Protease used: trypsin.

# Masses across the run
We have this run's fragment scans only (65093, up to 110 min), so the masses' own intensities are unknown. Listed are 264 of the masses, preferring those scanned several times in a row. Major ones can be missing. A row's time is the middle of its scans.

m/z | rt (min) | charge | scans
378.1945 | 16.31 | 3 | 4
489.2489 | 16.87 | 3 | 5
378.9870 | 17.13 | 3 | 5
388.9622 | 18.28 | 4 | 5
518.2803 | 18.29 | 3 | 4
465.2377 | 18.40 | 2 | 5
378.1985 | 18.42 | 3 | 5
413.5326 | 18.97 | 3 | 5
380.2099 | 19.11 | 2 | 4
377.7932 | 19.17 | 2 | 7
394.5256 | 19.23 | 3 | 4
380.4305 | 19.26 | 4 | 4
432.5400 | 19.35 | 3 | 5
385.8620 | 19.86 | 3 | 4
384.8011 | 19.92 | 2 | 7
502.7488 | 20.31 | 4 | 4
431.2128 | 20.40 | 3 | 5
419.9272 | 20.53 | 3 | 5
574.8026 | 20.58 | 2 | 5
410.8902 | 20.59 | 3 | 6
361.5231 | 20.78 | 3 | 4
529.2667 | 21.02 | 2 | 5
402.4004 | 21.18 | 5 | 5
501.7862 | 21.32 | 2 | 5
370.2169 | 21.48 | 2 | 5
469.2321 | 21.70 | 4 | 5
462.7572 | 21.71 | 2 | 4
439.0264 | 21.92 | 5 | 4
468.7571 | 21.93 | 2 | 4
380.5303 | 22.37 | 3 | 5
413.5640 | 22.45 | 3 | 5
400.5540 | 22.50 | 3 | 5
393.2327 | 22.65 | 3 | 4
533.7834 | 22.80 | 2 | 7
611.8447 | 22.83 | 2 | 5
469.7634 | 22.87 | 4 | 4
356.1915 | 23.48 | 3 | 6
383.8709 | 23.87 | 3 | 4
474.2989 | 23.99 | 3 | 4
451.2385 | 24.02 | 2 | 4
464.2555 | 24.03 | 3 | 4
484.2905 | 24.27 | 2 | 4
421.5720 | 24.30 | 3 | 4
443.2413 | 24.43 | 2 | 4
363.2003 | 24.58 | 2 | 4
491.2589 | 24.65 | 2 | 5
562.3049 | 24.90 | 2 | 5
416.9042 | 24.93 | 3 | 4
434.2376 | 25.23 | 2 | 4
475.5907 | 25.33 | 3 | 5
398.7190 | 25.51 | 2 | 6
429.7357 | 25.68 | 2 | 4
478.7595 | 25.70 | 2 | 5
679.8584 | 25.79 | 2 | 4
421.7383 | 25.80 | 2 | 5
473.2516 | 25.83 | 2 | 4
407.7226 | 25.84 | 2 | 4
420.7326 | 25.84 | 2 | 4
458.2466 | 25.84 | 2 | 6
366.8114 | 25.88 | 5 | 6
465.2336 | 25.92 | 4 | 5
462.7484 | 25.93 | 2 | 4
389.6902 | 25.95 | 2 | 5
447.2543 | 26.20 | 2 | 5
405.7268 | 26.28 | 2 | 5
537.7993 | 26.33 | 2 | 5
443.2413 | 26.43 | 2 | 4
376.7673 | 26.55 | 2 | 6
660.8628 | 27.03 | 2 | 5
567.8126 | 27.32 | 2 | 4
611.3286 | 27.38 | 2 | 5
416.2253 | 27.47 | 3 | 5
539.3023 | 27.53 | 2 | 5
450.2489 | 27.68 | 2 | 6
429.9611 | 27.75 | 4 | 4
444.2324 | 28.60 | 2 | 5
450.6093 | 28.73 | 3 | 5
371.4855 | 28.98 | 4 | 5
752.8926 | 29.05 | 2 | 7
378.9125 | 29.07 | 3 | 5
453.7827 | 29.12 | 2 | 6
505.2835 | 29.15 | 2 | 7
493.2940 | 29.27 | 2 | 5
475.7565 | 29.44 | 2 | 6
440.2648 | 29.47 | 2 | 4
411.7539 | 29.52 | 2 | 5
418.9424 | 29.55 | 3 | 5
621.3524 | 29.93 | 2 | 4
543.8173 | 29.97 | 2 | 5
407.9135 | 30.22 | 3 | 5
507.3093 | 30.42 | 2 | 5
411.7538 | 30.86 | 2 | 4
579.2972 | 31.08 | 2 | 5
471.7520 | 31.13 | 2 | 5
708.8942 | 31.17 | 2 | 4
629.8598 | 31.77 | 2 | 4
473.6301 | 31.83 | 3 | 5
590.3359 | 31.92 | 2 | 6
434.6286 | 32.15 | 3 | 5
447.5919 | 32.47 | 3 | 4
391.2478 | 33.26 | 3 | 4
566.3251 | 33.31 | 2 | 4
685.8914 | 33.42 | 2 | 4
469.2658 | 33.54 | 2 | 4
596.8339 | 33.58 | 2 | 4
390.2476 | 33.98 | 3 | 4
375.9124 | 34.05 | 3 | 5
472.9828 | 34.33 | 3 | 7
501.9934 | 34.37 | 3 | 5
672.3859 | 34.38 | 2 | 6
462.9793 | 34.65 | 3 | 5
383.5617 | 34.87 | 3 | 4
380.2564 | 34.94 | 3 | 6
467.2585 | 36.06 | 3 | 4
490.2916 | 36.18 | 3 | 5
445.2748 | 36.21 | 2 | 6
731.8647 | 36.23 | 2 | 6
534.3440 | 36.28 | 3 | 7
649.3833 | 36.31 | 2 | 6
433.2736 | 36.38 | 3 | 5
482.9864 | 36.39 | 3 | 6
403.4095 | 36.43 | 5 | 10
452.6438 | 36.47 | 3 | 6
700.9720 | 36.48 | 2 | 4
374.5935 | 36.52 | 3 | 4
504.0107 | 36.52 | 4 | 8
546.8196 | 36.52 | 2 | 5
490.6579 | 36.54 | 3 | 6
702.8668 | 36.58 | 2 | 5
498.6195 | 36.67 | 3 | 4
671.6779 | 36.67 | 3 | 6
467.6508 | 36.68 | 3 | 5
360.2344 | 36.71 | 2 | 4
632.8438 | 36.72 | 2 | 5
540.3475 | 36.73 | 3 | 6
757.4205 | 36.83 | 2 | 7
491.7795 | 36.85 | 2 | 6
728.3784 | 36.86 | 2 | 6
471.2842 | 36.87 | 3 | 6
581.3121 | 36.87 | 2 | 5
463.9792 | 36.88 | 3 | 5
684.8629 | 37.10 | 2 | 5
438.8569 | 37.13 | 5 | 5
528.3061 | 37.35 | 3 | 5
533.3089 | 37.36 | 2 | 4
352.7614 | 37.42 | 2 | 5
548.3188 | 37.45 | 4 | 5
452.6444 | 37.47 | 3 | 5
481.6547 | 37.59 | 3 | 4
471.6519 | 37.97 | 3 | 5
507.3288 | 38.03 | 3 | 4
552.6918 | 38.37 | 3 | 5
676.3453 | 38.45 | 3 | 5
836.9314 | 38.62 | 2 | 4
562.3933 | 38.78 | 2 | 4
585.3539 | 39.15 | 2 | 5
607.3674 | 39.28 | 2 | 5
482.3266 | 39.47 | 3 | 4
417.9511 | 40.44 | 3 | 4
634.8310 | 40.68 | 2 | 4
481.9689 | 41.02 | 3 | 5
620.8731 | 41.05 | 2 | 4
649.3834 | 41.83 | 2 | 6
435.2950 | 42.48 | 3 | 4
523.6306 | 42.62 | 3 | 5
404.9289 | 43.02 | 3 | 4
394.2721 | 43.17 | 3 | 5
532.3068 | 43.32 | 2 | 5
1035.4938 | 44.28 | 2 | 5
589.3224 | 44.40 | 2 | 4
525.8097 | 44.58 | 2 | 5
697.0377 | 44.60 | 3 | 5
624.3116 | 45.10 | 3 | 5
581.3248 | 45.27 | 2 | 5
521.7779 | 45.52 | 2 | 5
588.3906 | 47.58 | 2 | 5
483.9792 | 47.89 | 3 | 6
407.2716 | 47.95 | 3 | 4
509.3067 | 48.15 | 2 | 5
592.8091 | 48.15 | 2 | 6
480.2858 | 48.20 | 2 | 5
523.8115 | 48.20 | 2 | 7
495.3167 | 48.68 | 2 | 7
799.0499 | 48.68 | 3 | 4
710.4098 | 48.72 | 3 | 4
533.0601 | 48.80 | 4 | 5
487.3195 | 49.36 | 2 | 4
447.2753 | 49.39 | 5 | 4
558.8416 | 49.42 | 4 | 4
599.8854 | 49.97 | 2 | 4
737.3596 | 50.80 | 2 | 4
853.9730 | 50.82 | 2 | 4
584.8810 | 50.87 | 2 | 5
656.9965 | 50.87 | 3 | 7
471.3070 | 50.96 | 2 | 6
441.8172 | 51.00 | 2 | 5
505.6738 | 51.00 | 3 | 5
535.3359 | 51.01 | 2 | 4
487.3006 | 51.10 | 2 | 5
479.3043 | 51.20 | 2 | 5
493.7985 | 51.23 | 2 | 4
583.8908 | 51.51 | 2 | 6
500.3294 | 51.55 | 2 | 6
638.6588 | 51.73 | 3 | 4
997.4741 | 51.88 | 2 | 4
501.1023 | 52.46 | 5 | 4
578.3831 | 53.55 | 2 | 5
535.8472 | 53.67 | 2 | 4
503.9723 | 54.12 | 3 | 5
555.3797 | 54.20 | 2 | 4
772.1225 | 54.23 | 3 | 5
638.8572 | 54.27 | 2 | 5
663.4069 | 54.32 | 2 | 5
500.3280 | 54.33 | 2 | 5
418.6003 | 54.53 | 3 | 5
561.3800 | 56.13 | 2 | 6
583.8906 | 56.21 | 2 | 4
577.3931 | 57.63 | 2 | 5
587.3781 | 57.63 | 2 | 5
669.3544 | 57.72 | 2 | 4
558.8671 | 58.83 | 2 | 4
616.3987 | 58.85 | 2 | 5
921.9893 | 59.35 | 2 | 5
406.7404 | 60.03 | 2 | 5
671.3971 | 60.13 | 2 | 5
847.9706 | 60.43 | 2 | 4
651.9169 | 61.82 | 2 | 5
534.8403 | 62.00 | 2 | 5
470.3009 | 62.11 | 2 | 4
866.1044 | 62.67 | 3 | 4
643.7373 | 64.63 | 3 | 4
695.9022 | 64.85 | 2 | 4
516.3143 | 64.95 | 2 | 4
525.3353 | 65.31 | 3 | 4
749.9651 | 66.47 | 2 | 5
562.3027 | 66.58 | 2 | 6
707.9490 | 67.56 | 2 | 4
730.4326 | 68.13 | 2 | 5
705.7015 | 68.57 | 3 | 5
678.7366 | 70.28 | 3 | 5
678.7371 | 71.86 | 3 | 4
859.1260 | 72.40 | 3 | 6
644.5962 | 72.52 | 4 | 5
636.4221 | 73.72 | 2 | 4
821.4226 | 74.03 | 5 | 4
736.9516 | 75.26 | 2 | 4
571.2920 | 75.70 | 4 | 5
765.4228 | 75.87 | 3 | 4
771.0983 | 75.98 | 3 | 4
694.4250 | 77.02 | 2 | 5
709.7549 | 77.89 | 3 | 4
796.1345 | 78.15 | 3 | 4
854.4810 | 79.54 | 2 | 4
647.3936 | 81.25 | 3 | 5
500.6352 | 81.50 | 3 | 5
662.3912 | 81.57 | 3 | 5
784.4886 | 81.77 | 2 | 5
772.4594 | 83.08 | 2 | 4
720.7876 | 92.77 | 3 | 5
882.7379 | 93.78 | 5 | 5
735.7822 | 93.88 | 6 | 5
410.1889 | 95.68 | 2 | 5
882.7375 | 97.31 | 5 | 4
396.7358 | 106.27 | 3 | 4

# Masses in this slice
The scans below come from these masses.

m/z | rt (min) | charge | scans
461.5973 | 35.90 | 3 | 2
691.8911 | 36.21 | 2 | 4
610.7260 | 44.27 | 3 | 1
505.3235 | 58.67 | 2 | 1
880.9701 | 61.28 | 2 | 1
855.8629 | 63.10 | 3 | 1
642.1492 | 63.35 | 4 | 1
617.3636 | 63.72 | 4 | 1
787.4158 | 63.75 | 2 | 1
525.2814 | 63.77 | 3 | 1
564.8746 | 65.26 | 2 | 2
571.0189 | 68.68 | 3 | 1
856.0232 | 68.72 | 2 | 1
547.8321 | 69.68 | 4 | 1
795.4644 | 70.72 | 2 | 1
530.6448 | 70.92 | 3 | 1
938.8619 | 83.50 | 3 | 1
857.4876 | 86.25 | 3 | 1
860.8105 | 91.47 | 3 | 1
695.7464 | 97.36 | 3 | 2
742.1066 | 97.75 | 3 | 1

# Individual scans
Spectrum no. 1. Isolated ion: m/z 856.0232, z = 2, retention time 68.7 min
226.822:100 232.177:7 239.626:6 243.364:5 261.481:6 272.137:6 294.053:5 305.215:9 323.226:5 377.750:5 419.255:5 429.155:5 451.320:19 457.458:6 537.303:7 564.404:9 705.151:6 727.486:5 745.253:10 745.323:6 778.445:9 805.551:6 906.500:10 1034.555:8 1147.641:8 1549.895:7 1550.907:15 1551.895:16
Ranking:
- [+304.2071]-MTLQQQIIK[+304.2071]	very strong, 99%
Peak assignments:
305.22 cleaved tag
451.32 y1
537.30 b2
564.40 y2
778.45 b4
805.55 y4
906.50 b5
1034.56 b6
1147.64 b7

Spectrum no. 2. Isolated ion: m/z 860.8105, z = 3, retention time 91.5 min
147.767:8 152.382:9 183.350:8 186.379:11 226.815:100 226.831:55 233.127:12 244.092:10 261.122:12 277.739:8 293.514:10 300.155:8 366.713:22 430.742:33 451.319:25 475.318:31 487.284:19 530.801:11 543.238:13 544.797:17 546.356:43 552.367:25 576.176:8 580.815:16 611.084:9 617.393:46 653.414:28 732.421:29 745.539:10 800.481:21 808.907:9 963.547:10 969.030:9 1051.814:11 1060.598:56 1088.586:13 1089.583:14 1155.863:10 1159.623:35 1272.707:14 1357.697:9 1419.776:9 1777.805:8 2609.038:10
Ranking:
- [+304.2071]-GIAADQLDAIFTPYFTTK[+304.2071]	very strong, 99%
Peak assignments:
233.13 PY-28 internal
244.09 DQ internal
261.12 PY internal
300.16 LDA internal
451.32 y1
475.32 b2
530.80 y6(2+)
546.36 b3
552.37 y2
617.39 b4
653.41 y3
732.42 b5
800.48 y4
963.55 y5
1060.60 y6
1088.59 b8
1089.58 b8 iso1
1159.62 b9
1272.71 b10
1419.78 b11

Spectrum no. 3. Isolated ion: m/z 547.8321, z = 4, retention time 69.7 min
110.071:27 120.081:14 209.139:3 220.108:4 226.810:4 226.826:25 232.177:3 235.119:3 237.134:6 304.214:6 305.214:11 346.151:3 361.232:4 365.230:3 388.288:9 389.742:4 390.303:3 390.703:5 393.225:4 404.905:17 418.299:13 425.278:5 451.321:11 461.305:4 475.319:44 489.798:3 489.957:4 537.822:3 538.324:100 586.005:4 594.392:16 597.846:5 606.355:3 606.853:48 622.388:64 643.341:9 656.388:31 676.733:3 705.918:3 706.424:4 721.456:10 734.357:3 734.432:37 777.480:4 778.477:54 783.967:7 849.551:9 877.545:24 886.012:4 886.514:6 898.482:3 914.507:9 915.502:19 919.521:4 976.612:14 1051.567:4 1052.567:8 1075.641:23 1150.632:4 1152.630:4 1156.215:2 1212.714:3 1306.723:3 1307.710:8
Ranking:
- [+304.2071]-IGFVGVVHPELERK[+304.2071]	very strong, 99%
Peak assignments:
110.07 imm H
120.08 imm F
209.14 VH-28 internal
235.12 HP internal
237.13 VH internal
304.21 y2(2+)
305.21 cleaved tag
390.30 a1
393.23 GVVH internal
404.91 y7(3+)
418.30 b1
425.28 y4(2+)
451.32 y1
475.32 b2
489.80 y5(2+)
489.96 y10(3+)
538.32 y6(2+)
594.39 a3
597.85 y7-18(2+)
606.85 y7(2+)
622.39 b3
656.39 y8(2+)
705.92 y9(2+)
706.42 y9(2+) iso1
721.46 b4
734.43 y10(2+)
778.48 b5
783.97 y11(2+)
849.55 y4
877.55 b6
886.01 y13(2+)
886.51 y13(2+) iso1
976.61 b7
1075.64 y6

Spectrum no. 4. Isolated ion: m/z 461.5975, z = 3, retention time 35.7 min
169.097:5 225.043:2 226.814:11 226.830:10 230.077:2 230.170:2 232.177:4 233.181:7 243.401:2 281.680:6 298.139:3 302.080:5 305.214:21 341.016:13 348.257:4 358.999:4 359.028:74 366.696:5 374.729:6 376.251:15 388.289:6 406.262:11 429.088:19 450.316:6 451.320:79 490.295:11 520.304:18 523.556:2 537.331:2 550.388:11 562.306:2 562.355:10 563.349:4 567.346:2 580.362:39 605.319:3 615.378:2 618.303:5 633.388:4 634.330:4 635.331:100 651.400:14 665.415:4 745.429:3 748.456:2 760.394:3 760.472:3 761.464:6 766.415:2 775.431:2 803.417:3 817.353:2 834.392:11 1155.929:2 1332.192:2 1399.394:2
Ranking:
- [+304.2071]-TNDPAEK[+304.2071]	very strong, 99%
Peak assignments:
169.10 PA internal
230.08 ND internal
281.68 y2-18(2+)
298.14 PAE internal
305.21 cleaved tag
374.73 y4(2+)
406.26 b1
451.32 y1
520.30 b2
562.36 y2-18
580.36 y2
618.30 b3-17
633.39 y3-18
635.33 b3
651.40 y3
748.46 y4
775.43 a5
803.42 b5

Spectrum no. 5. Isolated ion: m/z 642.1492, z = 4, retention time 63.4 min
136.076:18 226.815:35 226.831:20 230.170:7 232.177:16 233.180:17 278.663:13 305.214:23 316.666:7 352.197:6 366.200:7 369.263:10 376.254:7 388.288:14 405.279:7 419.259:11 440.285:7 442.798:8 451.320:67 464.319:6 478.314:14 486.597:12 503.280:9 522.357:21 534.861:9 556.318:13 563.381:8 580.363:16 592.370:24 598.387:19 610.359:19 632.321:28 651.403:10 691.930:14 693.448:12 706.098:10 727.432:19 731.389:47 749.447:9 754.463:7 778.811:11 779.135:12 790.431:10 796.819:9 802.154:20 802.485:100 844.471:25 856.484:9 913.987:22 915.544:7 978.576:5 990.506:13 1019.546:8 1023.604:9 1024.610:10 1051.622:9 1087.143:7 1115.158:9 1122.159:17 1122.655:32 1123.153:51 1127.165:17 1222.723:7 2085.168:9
Ranking:
- [+304.2071]-K[+304.2071]FAIDQEK[+304.2071]LEK[+304.2071]	very strong, 99%
Peak assignments:
305.21 cleaved tag
369.26 b1(2+)
442.80 b2(2+)
451.32 y1
478.31 b3(2+)
534.86 b4(2+)
563.38 y4(2+)
580.36 y2
592.37 b5(2+)
610.36 y10(3+)
691.93 y6(2+)
693.45 y3
749.45 y7(2+)

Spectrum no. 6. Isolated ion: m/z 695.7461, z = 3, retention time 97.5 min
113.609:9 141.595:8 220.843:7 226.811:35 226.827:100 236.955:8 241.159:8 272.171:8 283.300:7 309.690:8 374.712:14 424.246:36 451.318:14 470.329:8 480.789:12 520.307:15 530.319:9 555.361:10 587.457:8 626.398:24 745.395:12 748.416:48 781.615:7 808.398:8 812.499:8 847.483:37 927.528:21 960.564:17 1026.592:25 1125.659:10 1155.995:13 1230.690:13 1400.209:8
Ranking:
- [+304.2071]-SGAIDVLVVDSVAALVPR	very strong, 99%
Peak assignments:
272.17 y2
520.31 b3
555.36 y5
626.40 y6
748.42 b5
812.50 y8
847.48 b6
927.53 y9
960.56 b7
1026.59 y10
1125.66 y11

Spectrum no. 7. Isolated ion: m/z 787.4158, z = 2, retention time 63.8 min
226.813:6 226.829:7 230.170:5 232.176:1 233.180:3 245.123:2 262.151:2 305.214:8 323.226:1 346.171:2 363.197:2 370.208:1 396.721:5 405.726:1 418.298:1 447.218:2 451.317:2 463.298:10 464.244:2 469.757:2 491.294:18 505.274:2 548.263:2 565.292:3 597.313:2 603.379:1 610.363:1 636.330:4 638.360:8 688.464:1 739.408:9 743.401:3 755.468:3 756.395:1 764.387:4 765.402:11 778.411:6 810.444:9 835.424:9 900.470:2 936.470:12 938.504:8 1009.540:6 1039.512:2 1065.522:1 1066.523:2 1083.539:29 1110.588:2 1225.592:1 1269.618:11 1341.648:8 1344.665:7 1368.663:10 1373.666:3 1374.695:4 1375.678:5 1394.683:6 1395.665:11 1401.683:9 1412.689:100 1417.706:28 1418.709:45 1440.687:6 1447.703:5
Ranking:
- [+304.2071]-WFTAQATTTSR	very strong, 99%
Peak assignments:
245.12 y2-17
262.15 y2
305.21 cleaved tag
346.17 y3-17
363.20 y3
447.22 y4-17
463.30 a1
464.24 y4
491.29 b1
548.26 y5-17
565.29 y5
610.36 a2
636.33 y6
638.36 b2
739.41 b3
764.39 y7
778.41 parent-18(2+)
810.44 b4
835.42 y8
936.47 y9
938.50 b5
1009.54 b6
1065.52 y10-18
1066.52 y10-17
1083.54 y10
1110.59 b7

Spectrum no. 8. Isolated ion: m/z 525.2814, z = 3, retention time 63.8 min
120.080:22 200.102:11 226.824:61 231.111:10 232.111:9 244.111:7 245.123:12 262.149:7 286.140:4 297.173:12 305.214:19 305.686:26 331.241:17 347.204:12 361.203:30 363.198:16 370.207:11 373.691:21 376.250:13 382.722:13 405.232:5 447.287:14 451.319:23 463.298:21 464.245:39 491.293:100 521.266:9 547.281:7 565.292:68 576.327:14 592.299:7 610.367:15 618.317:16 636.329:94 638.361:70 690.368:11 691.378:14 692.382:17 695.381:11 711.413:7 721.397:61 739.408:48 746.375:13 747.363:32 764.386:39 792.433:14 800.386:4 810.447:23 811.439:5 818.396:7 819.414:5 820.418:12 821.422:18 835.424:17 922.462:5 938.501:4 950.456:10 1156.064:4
Same neutral mass as scan 7, at another charge and at about the same time. Recurring here: that scan's b5, y2, y3, y4, y5, y6, y7 and y8.
Ranking:
- [+304.2071]-WFTAQATTTSR	very strong, 99%
Peak assignments:
120.08 imm F
200.10 AQ internal
245.12 y2-17
262.15 y2
305.21 cleaved tag
363.20 y3
373.69 y7-18(2+)
463.30 a1
464.25 y4
491.29 b1
547.28 y5-18
565.29 y5
610.37 a2
618.32 y6-18
636.33 y6
638.36 b2
711.41 a3
721.40 b3-18
739.41 b3
746.38 y7-18
747.36 y7-17
764.39 y7
792.43 b4-18
810.45 b4
818.40 y8-17
835.42 y8
938.50 b5

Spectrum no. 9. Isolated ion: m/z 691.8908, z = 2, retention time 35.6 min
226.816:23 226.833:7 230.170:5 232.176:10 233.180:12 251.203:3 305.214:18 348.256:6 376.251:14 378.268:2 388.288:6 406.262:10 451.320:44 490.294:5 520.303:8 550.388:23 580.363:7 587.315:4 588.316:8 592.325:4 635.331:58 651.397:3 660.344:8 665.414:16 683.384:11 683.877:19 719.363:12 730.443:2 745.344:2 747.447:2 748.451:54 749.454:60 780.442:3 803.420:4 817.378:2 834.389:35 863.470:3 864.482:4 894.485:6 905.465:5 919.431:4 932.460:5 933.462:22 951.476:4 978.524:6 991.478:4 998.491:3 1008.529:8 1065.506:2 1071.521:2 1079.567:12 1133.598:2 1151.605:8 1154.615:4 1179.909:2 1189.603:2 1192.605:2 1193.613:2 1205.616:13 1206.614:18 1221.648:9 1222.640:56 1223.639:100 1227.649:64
The same neutral mass as scan 4, in a different charge state and at about the same time. Shared peaks include that scan's b1, b2, b3, b5, y1, y2, y3 and y4.
Ranking:
- [+304.2071]-TNDPAEK[+304.2071]	very strong, 99%
Peak assignments:
305.21 cleaved tag
378.27 a1
406.26 b1
451.32 y1
520.30 b2
580.36 y2
635.33 b3
651.40 y3
683.38 parent-17(2+)
730.44 y4-18
748.45 y4
803.42 b5
863.47 y5
932.46 b6

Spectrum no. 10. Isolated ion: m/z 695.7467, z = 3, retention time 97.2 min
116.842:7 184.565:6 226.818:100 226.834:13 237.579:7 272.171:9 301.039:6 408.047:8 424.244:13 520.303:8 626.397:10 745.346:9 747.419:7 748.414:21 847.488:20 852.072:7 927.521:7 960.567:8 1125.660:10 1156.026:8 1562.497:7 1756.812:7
Same precursor as scan 6 and at about the same time. Recurring here: scan 6's b3, b5, b6, b7, y2, y6, y9 and y11.
Ranking:
- [+304.2071]-SGAIDVLVVDSVAALVPR	strong, 90%
Peak assignments:
272.17 y2
520.30 b3
626.40 y6
748.41 b5
847.49 b6
927.52 y9
960.57 b7
1125.66 y11

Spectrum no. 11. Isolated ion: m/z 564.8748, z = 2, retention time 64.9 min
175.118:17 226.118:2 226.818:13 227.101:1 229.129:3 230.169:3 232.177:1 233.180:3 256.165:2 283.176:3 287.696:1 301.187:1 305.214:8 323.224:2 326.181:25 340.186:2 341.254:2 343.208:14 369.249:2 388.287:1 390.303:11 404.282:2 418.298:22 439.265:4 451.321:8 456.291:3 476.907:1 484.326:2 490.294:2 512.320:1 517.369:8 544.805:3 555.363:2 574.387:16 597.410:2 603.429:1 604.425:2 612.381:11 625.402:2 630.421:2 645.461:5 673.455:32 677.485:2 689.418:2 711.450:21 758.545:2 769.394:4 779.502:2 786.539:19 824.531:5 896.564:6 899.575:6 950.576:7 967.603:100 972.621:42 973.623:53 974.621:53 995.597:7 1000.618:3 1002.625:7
Ranking:
- [+304.2071]-IVGVIPAR	very strong, 99%
Peak assignments:
175.12 y1
229.13 y2-17
256.17 VGV internal
305.21 cleaved tag
326.18 y3-17
343.21 y3
369.25 VGVI internal
390.30 a1
418.30 b1
439.27 y4-17
456.29 y4
517.37 b2
555.36 y5
574.39 b3
612.38 y6
645.46 a4
673.46 b4
711.45 y7
758.55 a5
786.54 b5

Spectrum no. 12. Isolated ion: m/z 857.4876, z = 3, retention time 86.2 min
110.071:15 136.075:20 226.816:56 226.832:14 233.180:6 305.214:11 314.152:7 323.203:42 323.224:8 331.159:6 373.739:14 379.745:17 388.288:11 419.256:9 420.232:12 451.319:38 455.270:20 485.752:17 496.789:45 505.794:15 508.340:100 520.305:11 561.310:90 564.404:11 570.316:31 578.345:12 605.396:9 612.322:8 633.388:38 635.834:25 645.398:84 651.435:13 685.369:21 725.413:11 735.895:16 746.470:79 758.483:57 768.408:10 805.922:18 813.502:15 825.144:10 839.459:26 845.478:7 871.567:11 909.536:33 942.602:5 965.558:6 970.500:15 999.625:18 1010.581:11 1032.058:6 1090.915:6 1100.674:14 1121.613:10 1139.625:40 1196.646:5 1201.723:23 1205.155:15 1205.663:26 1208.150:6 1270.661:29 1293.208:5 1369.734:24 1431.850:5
Ranking:
- [+304.2071]-NTLLYTEMVTTGAIIHGK[+304.2071]	very strong, 99%
Peak assignments:
110.07 imm H
136.08 imm Y
305.21 cleaved tag
323.20 y3(2+)
331.16 TTGA internal
379.75 y4(2+)
419.26 b1
451.32 y1
508.34 y2
520.31 b2
605.40 a3
633.39 b3
645.40 y3
746.47 b4
758.48 y4
871.57 y5
909.54 b5
942.60 y6
999.63 y7
1010.58 b6
1032.06 b16(2+)
1100.67 y8
1121.61 b7-18
1139.63 b7
1201.72 y9
1270.66 b8
1369.73 b9

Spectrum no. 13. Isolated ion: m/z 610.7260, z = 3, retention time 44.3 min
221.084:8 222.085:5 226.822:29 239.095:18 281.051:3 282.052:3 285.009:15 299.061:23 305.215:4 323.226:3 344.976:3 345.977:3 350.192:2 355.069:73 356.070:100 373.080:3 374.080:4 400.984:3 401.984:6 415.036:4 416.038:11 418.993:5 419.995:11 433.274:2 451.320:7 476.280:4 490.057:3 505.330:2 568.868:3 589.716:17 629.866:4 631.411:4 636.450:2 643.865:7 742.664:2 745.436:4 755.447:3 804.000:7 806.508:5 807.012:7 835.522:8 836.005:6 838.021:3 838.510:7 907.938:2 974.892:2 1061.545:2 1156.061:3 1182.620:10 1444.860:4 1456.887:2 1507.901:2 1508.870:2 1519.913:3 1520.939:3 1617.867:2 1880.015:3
Ranking: none found

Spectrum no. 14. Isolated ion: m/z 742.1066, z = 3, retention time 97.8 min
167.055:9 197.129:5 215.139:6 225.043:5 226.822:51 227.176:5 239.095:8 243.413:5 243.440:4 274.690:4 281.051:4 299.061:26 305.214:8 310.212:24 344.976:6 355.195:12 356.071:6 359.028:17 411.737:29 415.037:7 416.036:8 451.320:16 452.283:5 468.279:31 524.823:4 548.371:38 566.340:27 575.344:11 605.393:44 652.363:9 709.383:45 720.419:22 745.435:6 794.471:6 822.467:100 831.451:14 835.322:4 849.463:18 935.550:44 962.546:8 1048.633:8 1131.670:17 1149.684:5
Ranking:
- [+304.2071]-FAEGILLTLIEDGPK[+304.2071]	very strong, 99%
Peak assignments:
197.13 LT-18 internal
215.14 LT internal
227.18 IL internal
274.69 y2(2+)
305.21 cleaved tag
451.32 y1
452.28 b1
548.37 y2
605.39 y3
652.36 b3
709.38 b4
720.42 y4
794.47 a5
822.47 b5
831.45 y5-18
849.46 y5
935.55 b6
962.55 y6
1048.63 b7
1131.67 b8-18
1149.68 b8

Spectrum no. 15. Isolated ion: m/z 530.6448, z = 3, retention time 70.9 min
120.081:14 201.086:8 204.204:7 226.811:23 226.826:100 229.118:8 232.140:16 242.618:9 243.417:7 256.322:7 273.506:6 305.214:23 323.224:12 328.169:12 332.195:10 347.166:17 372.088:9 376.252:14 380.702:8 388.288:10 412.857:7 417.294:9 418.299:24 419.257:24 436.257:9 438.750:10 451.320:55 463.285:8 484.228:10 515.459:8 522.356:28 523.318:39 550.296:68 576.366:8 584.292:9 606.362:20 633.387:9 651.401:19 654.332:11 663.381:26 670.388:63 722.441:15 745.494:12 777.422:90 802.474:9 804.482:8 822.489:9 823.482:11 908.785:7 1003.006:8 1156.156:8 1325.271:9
Ranking:
- [+304.2071]-AFFPTAEAK[+304.2071]	very strong, 99%
Peak assignments:
120.08 imm F
305.21 cleaved tag
376.25 b1
451.32 y1
522.36 y2
523.32 b2
633.39 y3-18
651.40 y3
670.39 b3
722.44 y4
823.48 y5

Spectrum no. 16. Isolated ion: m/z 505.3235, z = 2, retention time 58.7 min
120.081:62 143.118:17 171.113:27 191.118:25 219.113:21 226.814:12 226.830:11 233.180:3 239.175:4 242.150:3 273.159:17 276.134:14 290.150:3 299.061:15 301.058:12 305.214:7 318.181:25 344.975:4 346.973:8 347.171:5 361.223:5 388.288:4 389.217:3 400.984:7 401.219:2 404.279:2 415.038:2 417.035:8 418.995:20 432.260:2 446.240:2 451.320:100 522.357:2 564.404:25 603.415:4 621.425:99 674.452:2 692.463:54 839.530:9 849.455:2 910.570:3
Ranking:
- VAFAGLK[+304.2071]	very strong, 99%
Peak assignments:
120.08 imm F
143.12 a2
171.11 b2
191.12 AF-28 internal
219.11 AF internal
242.15 AGL internal
276.13 FAG internal
290.15 AFA internal
305.21 cleaved tag
318.18 b3
347.17 AFAG internal
361.22 a4
389.22 b4
446.24 b5
451.32 y1
564.40 y2
603.42 y3-18
621.43 y3
674.45 y4-18
692.46 y4
839.53 y5
910.57 y6

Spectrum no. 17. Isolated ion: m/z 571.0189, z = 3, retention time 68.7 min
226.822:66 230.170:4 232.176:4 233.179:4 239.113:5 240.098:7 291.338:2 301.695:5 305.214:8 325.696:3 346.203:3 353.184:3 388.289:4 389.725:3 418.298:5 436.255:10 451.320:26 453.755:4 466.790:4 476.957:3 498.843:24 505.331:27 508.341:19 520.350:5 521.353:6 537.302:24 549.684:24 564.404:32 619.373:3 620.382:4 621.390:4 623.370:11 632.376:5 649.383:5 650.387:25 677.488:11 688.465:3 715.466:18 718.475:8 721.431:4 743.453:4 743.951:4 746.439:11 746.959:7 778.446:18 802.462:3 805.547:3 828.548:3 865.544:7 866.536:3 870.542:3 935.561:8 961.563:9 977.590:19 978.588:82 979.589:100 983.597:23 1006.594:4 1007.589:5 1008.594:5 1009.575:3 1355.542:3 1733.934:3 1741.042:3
The same neutral mass as scan 1, at another charge and at about the same time. The peaks in common include scan 1's b2, b4, y1, y2 and y4.
Ranking:
- [+304.2071]-MTLQQQIIK[+304.2071]	very strong, 99%
Peak assignments:
305.21 cleaved tag
436.26 b1
451.32 y1
537.30 b2
564.40 y2
632.38 b3-18
650.39 b3
677.49 y3
778.45 b4
805.55 y4

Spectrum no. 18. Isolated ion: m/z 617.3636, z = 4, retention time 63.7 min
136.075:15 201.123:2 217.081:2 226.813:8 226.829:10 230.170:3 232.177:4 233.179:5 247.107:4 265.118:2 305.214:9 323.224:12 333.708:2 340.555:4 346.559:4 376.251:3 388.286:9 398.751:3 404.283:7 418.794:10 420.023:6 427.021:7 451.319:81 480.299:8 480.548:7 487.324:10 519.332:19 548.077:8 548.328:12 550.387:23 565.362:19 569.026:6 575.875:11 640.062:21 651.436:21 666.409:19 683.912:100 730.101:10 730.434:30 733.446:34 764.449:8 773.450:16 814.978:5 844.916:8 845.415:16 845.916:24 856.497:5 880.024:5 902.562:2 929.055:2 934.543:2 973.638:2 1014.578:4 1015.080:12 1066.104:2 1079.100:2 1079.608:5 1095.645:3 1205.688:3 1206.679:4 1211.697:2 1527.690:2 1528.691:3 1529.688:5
Ranking:
- [+304.2071]-VK[+304.2071]NSLTDVYTATNK[+304.2071]	very strong, 99%
Peak assignments:
136.08 imm Y
201.12 SL internal
217.08 TD internal
247.11 YT-18 internal
265.12 YT internal
305.21 cleaved tag
333.71 y3(2+)
404.28 b1
418.79 b2(2+)
451.32 y1
519.33 b4(2+)
565.36 y2
575.88 b5(2+)
666.41 y3
683.91 b7(2+)
733.45 b8(2+)
814.98 b9(2+)
856.50 b10-18(2+)

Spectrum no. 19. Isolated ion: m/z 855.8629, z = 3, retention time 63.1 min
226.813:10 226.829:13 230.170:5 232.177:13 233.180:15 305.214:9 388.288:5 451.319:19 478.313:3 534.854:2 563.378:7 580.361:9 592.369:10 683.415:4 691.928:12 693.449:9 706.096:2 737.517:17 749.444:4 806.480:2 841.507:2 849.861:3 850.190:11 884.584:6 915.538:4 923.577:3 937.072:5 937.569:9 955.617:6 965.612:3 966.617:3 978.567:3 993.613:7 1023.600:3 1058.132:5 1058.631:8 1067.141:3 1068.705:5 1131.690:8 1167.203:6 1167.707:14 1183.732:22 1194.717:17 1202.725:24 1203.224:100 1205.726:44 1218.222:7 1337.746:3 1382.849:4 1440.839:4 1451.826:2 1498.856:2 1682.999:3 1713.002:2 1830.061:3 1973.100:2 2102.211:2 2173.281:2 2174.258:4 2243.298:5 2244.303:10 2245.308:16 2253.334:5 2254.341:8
The same neutral mass as scan 5, in a different charge state and at about the same time. Recurring here: scan 5's b4(2+), b5(2+), y1, y2, y3, y4(2+), y6(2+) and y7(2+).
Ranking:
- [+304.2071]-K[+304.2071]FAIDQEK[+304.2071]LEK[+304.2071]	very strong, 99%
Peak assignments:
305.21 cleaved tag
451.32 y1
478.31 b3(2+)
534.85 b4(2+)
563.38 y4(2+)
580.36 y2
592.37 b5(2+)
683.42 y6-17(2+)
691.93 y6(2+)
693.45 y3
737.52 b1
749.44 y7(2+)
841.51 y9(2+)
849.86 parent-18(3+)
850.19 parent-17(3+)
884.58 b2
937.07 b8(2+)
937.57 b8(2+) iso1
955.62 b3
993.61 b9(2+)
1058.13 b10(2+)
1058.63 b10(2+) iso1
1068.71 b4
1183.73 b5
1382.85 y6
1440.84 b7

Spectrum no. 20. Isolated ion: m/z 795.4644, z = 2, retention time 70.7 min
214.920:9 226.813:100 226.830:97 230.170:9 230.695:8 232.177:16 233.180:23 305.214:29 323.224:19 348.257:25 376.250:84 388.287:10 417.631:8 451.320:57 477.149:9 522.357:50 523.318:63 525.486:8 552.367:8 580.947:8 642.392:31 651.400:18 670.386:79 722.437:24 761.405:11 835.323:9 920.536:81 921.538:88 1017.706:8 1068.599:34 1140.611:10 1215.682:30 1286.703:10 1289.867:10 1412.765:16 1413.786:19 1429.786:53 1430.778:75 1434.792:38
Same neutral mass as scan 15, at another charge and at about the same time. The peaks in common include that scan's b1, b2, b3, y1, y2, y3 and y4.
Ranking:
- [+304.2071]-AFFPTAEAK[+304.2071]	very strong, 99%
Peak assignments:
305.21 cleaved tag
348.26 a1
376.25 b1
451.32 y1
522.36 y2
523.32 b2
642.39 a3
651.40 y3
670.39 b3
722.44 y4
920.54 y6
921.54 y6 iso1

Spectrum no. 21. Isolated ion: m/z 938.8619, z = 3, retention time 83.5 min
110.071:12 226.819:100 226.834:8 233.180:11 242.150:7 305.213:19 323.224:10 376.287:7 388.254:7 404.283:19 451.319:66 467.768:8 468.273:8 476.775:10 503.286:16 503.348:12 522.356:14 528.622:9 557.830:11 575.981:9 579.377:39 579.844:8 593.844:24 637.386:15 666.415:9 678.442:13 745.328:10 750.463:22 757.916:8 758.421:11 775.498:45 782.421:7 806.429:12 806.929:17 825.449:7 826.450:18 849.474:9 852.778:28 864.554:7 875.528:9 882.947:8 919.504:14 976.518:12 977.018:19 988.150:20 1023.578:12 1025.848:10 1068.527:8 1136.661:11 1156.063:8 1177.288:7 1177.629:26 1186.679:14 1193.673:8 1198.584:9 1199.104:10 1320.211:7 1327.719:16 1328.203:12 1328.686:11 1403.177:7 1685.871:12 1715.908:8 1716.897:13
Ranking:
- [+304.2071]-VVYAQSALGAYSSVHNIIADK[+304.2071]	very strong, 98%
Peak assignments:
110.07 imm H
242.15 ALG internal
305.21 cleaved tag
376.29 a1
404.28 b1
451.32 y1
503.35 b2
557.83 y7(2+)
637.39 y3
666.42 b3
750.46 y4
919.50 b15(2+)
976.52 b16(2+)
977.02 b16(2+) iso1
1023.58 b7
1136.66 b8
1193.67 b9

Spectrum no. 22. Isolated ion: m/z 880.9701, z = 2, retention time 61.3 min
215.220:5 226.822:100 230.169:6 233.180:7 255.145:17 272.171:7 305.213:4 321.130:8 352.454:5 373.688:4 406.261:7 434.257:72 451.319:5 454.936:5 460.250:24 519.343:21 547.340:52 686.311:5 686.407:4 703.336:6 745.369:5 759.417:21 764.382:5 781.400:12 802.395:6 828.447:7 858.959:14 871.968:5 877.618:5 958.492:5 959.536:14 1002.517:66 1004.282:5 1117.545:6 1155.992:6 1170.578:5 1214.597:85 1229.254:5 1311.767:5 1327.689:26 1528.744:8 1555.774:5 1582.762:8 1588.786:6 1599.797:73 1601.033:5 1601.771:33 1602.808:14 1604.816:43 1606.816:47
Ranking:
- [+304.2071]-EIPDSIVNESTPR	very strong, 99%
Peak assignments:
255.15 y2-17
272.17 y2
305.21 cleaved tag
406.26 a1
434.26 b1
460.25 y4
519.34 a2
547.34 b2
686.31 y6-17
703.34 y6
759.42 b4
802.40 y7
828.45 b5-18
871.97 parent-18(2+)
959.54 b6
1002.52 y9
1117.55 y10
1214.60 y11
1327.69 y12

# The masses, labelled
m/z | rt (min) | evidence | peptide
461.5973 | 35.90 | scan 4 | [+304.2071]-TNDPAEK[+304.2071]
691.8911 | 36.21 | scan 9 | [+304.2071]-TNDPAEK[+304.2071]
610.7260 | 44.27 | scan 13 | unlabelled
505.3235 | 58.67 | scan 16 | VAFAGLK[+304.2071]
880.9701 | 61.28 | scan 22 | [+304.2071]-EIPDSIVNESTPR
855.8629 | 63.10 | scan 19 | [+304.2071]-K[+304.2071]FAIDQEK[+304.2071]LEK[+304.2071]
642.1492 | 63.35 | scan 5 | [+304.2071]-K[+304.2071]FAIDQEK[+304.2071]LEK[+304.2071]
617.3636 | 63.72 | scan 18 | [+304.2071]-VK[+304.2071]NSLTDVYTATNK[+304.2071]
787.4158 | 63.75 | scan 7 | [+304.2071]-WFTAQATTTSR
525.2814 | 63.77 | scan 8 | [+304.2071]-WFTAQATTTSR
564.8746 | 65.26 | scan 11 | [+304.2071]-IVGVIPAR
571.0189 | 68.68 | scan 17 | [+304.2071]-MTLQQQIIK[+304.2071]
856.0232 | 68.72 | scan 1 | [+304.2071]-MTLQQQIIK[+304.2071]
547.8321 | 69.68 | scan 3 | [+304.2071]-IGFVGVVHPELERK[+304.2071]
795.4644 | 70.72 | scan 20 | [+304.2071]-AFFPTAEAK[+304.2071]
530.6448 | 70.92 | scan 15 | [+304.2071]-AFFPTAEAK[+304.2071]
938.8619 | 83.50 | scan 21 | [+304.2071]-VVYAQSALGAYSSVHNIIADK[+304.2071]
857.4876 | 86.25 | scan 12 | [+304.2071]-NTLLYTEMVTTGAIIHGK[+304.2071]
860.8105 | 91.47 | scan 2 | [+304.2071]-GIAADQLDAIFTPYFTTK[+304.2071]
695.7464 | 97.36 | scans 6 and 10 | [+304.2071]-SGAIDVLVVDSVAALVPR
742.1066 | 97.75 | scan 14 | [+304.2071]-FAEGILLTLIEDGPK[+304.2071]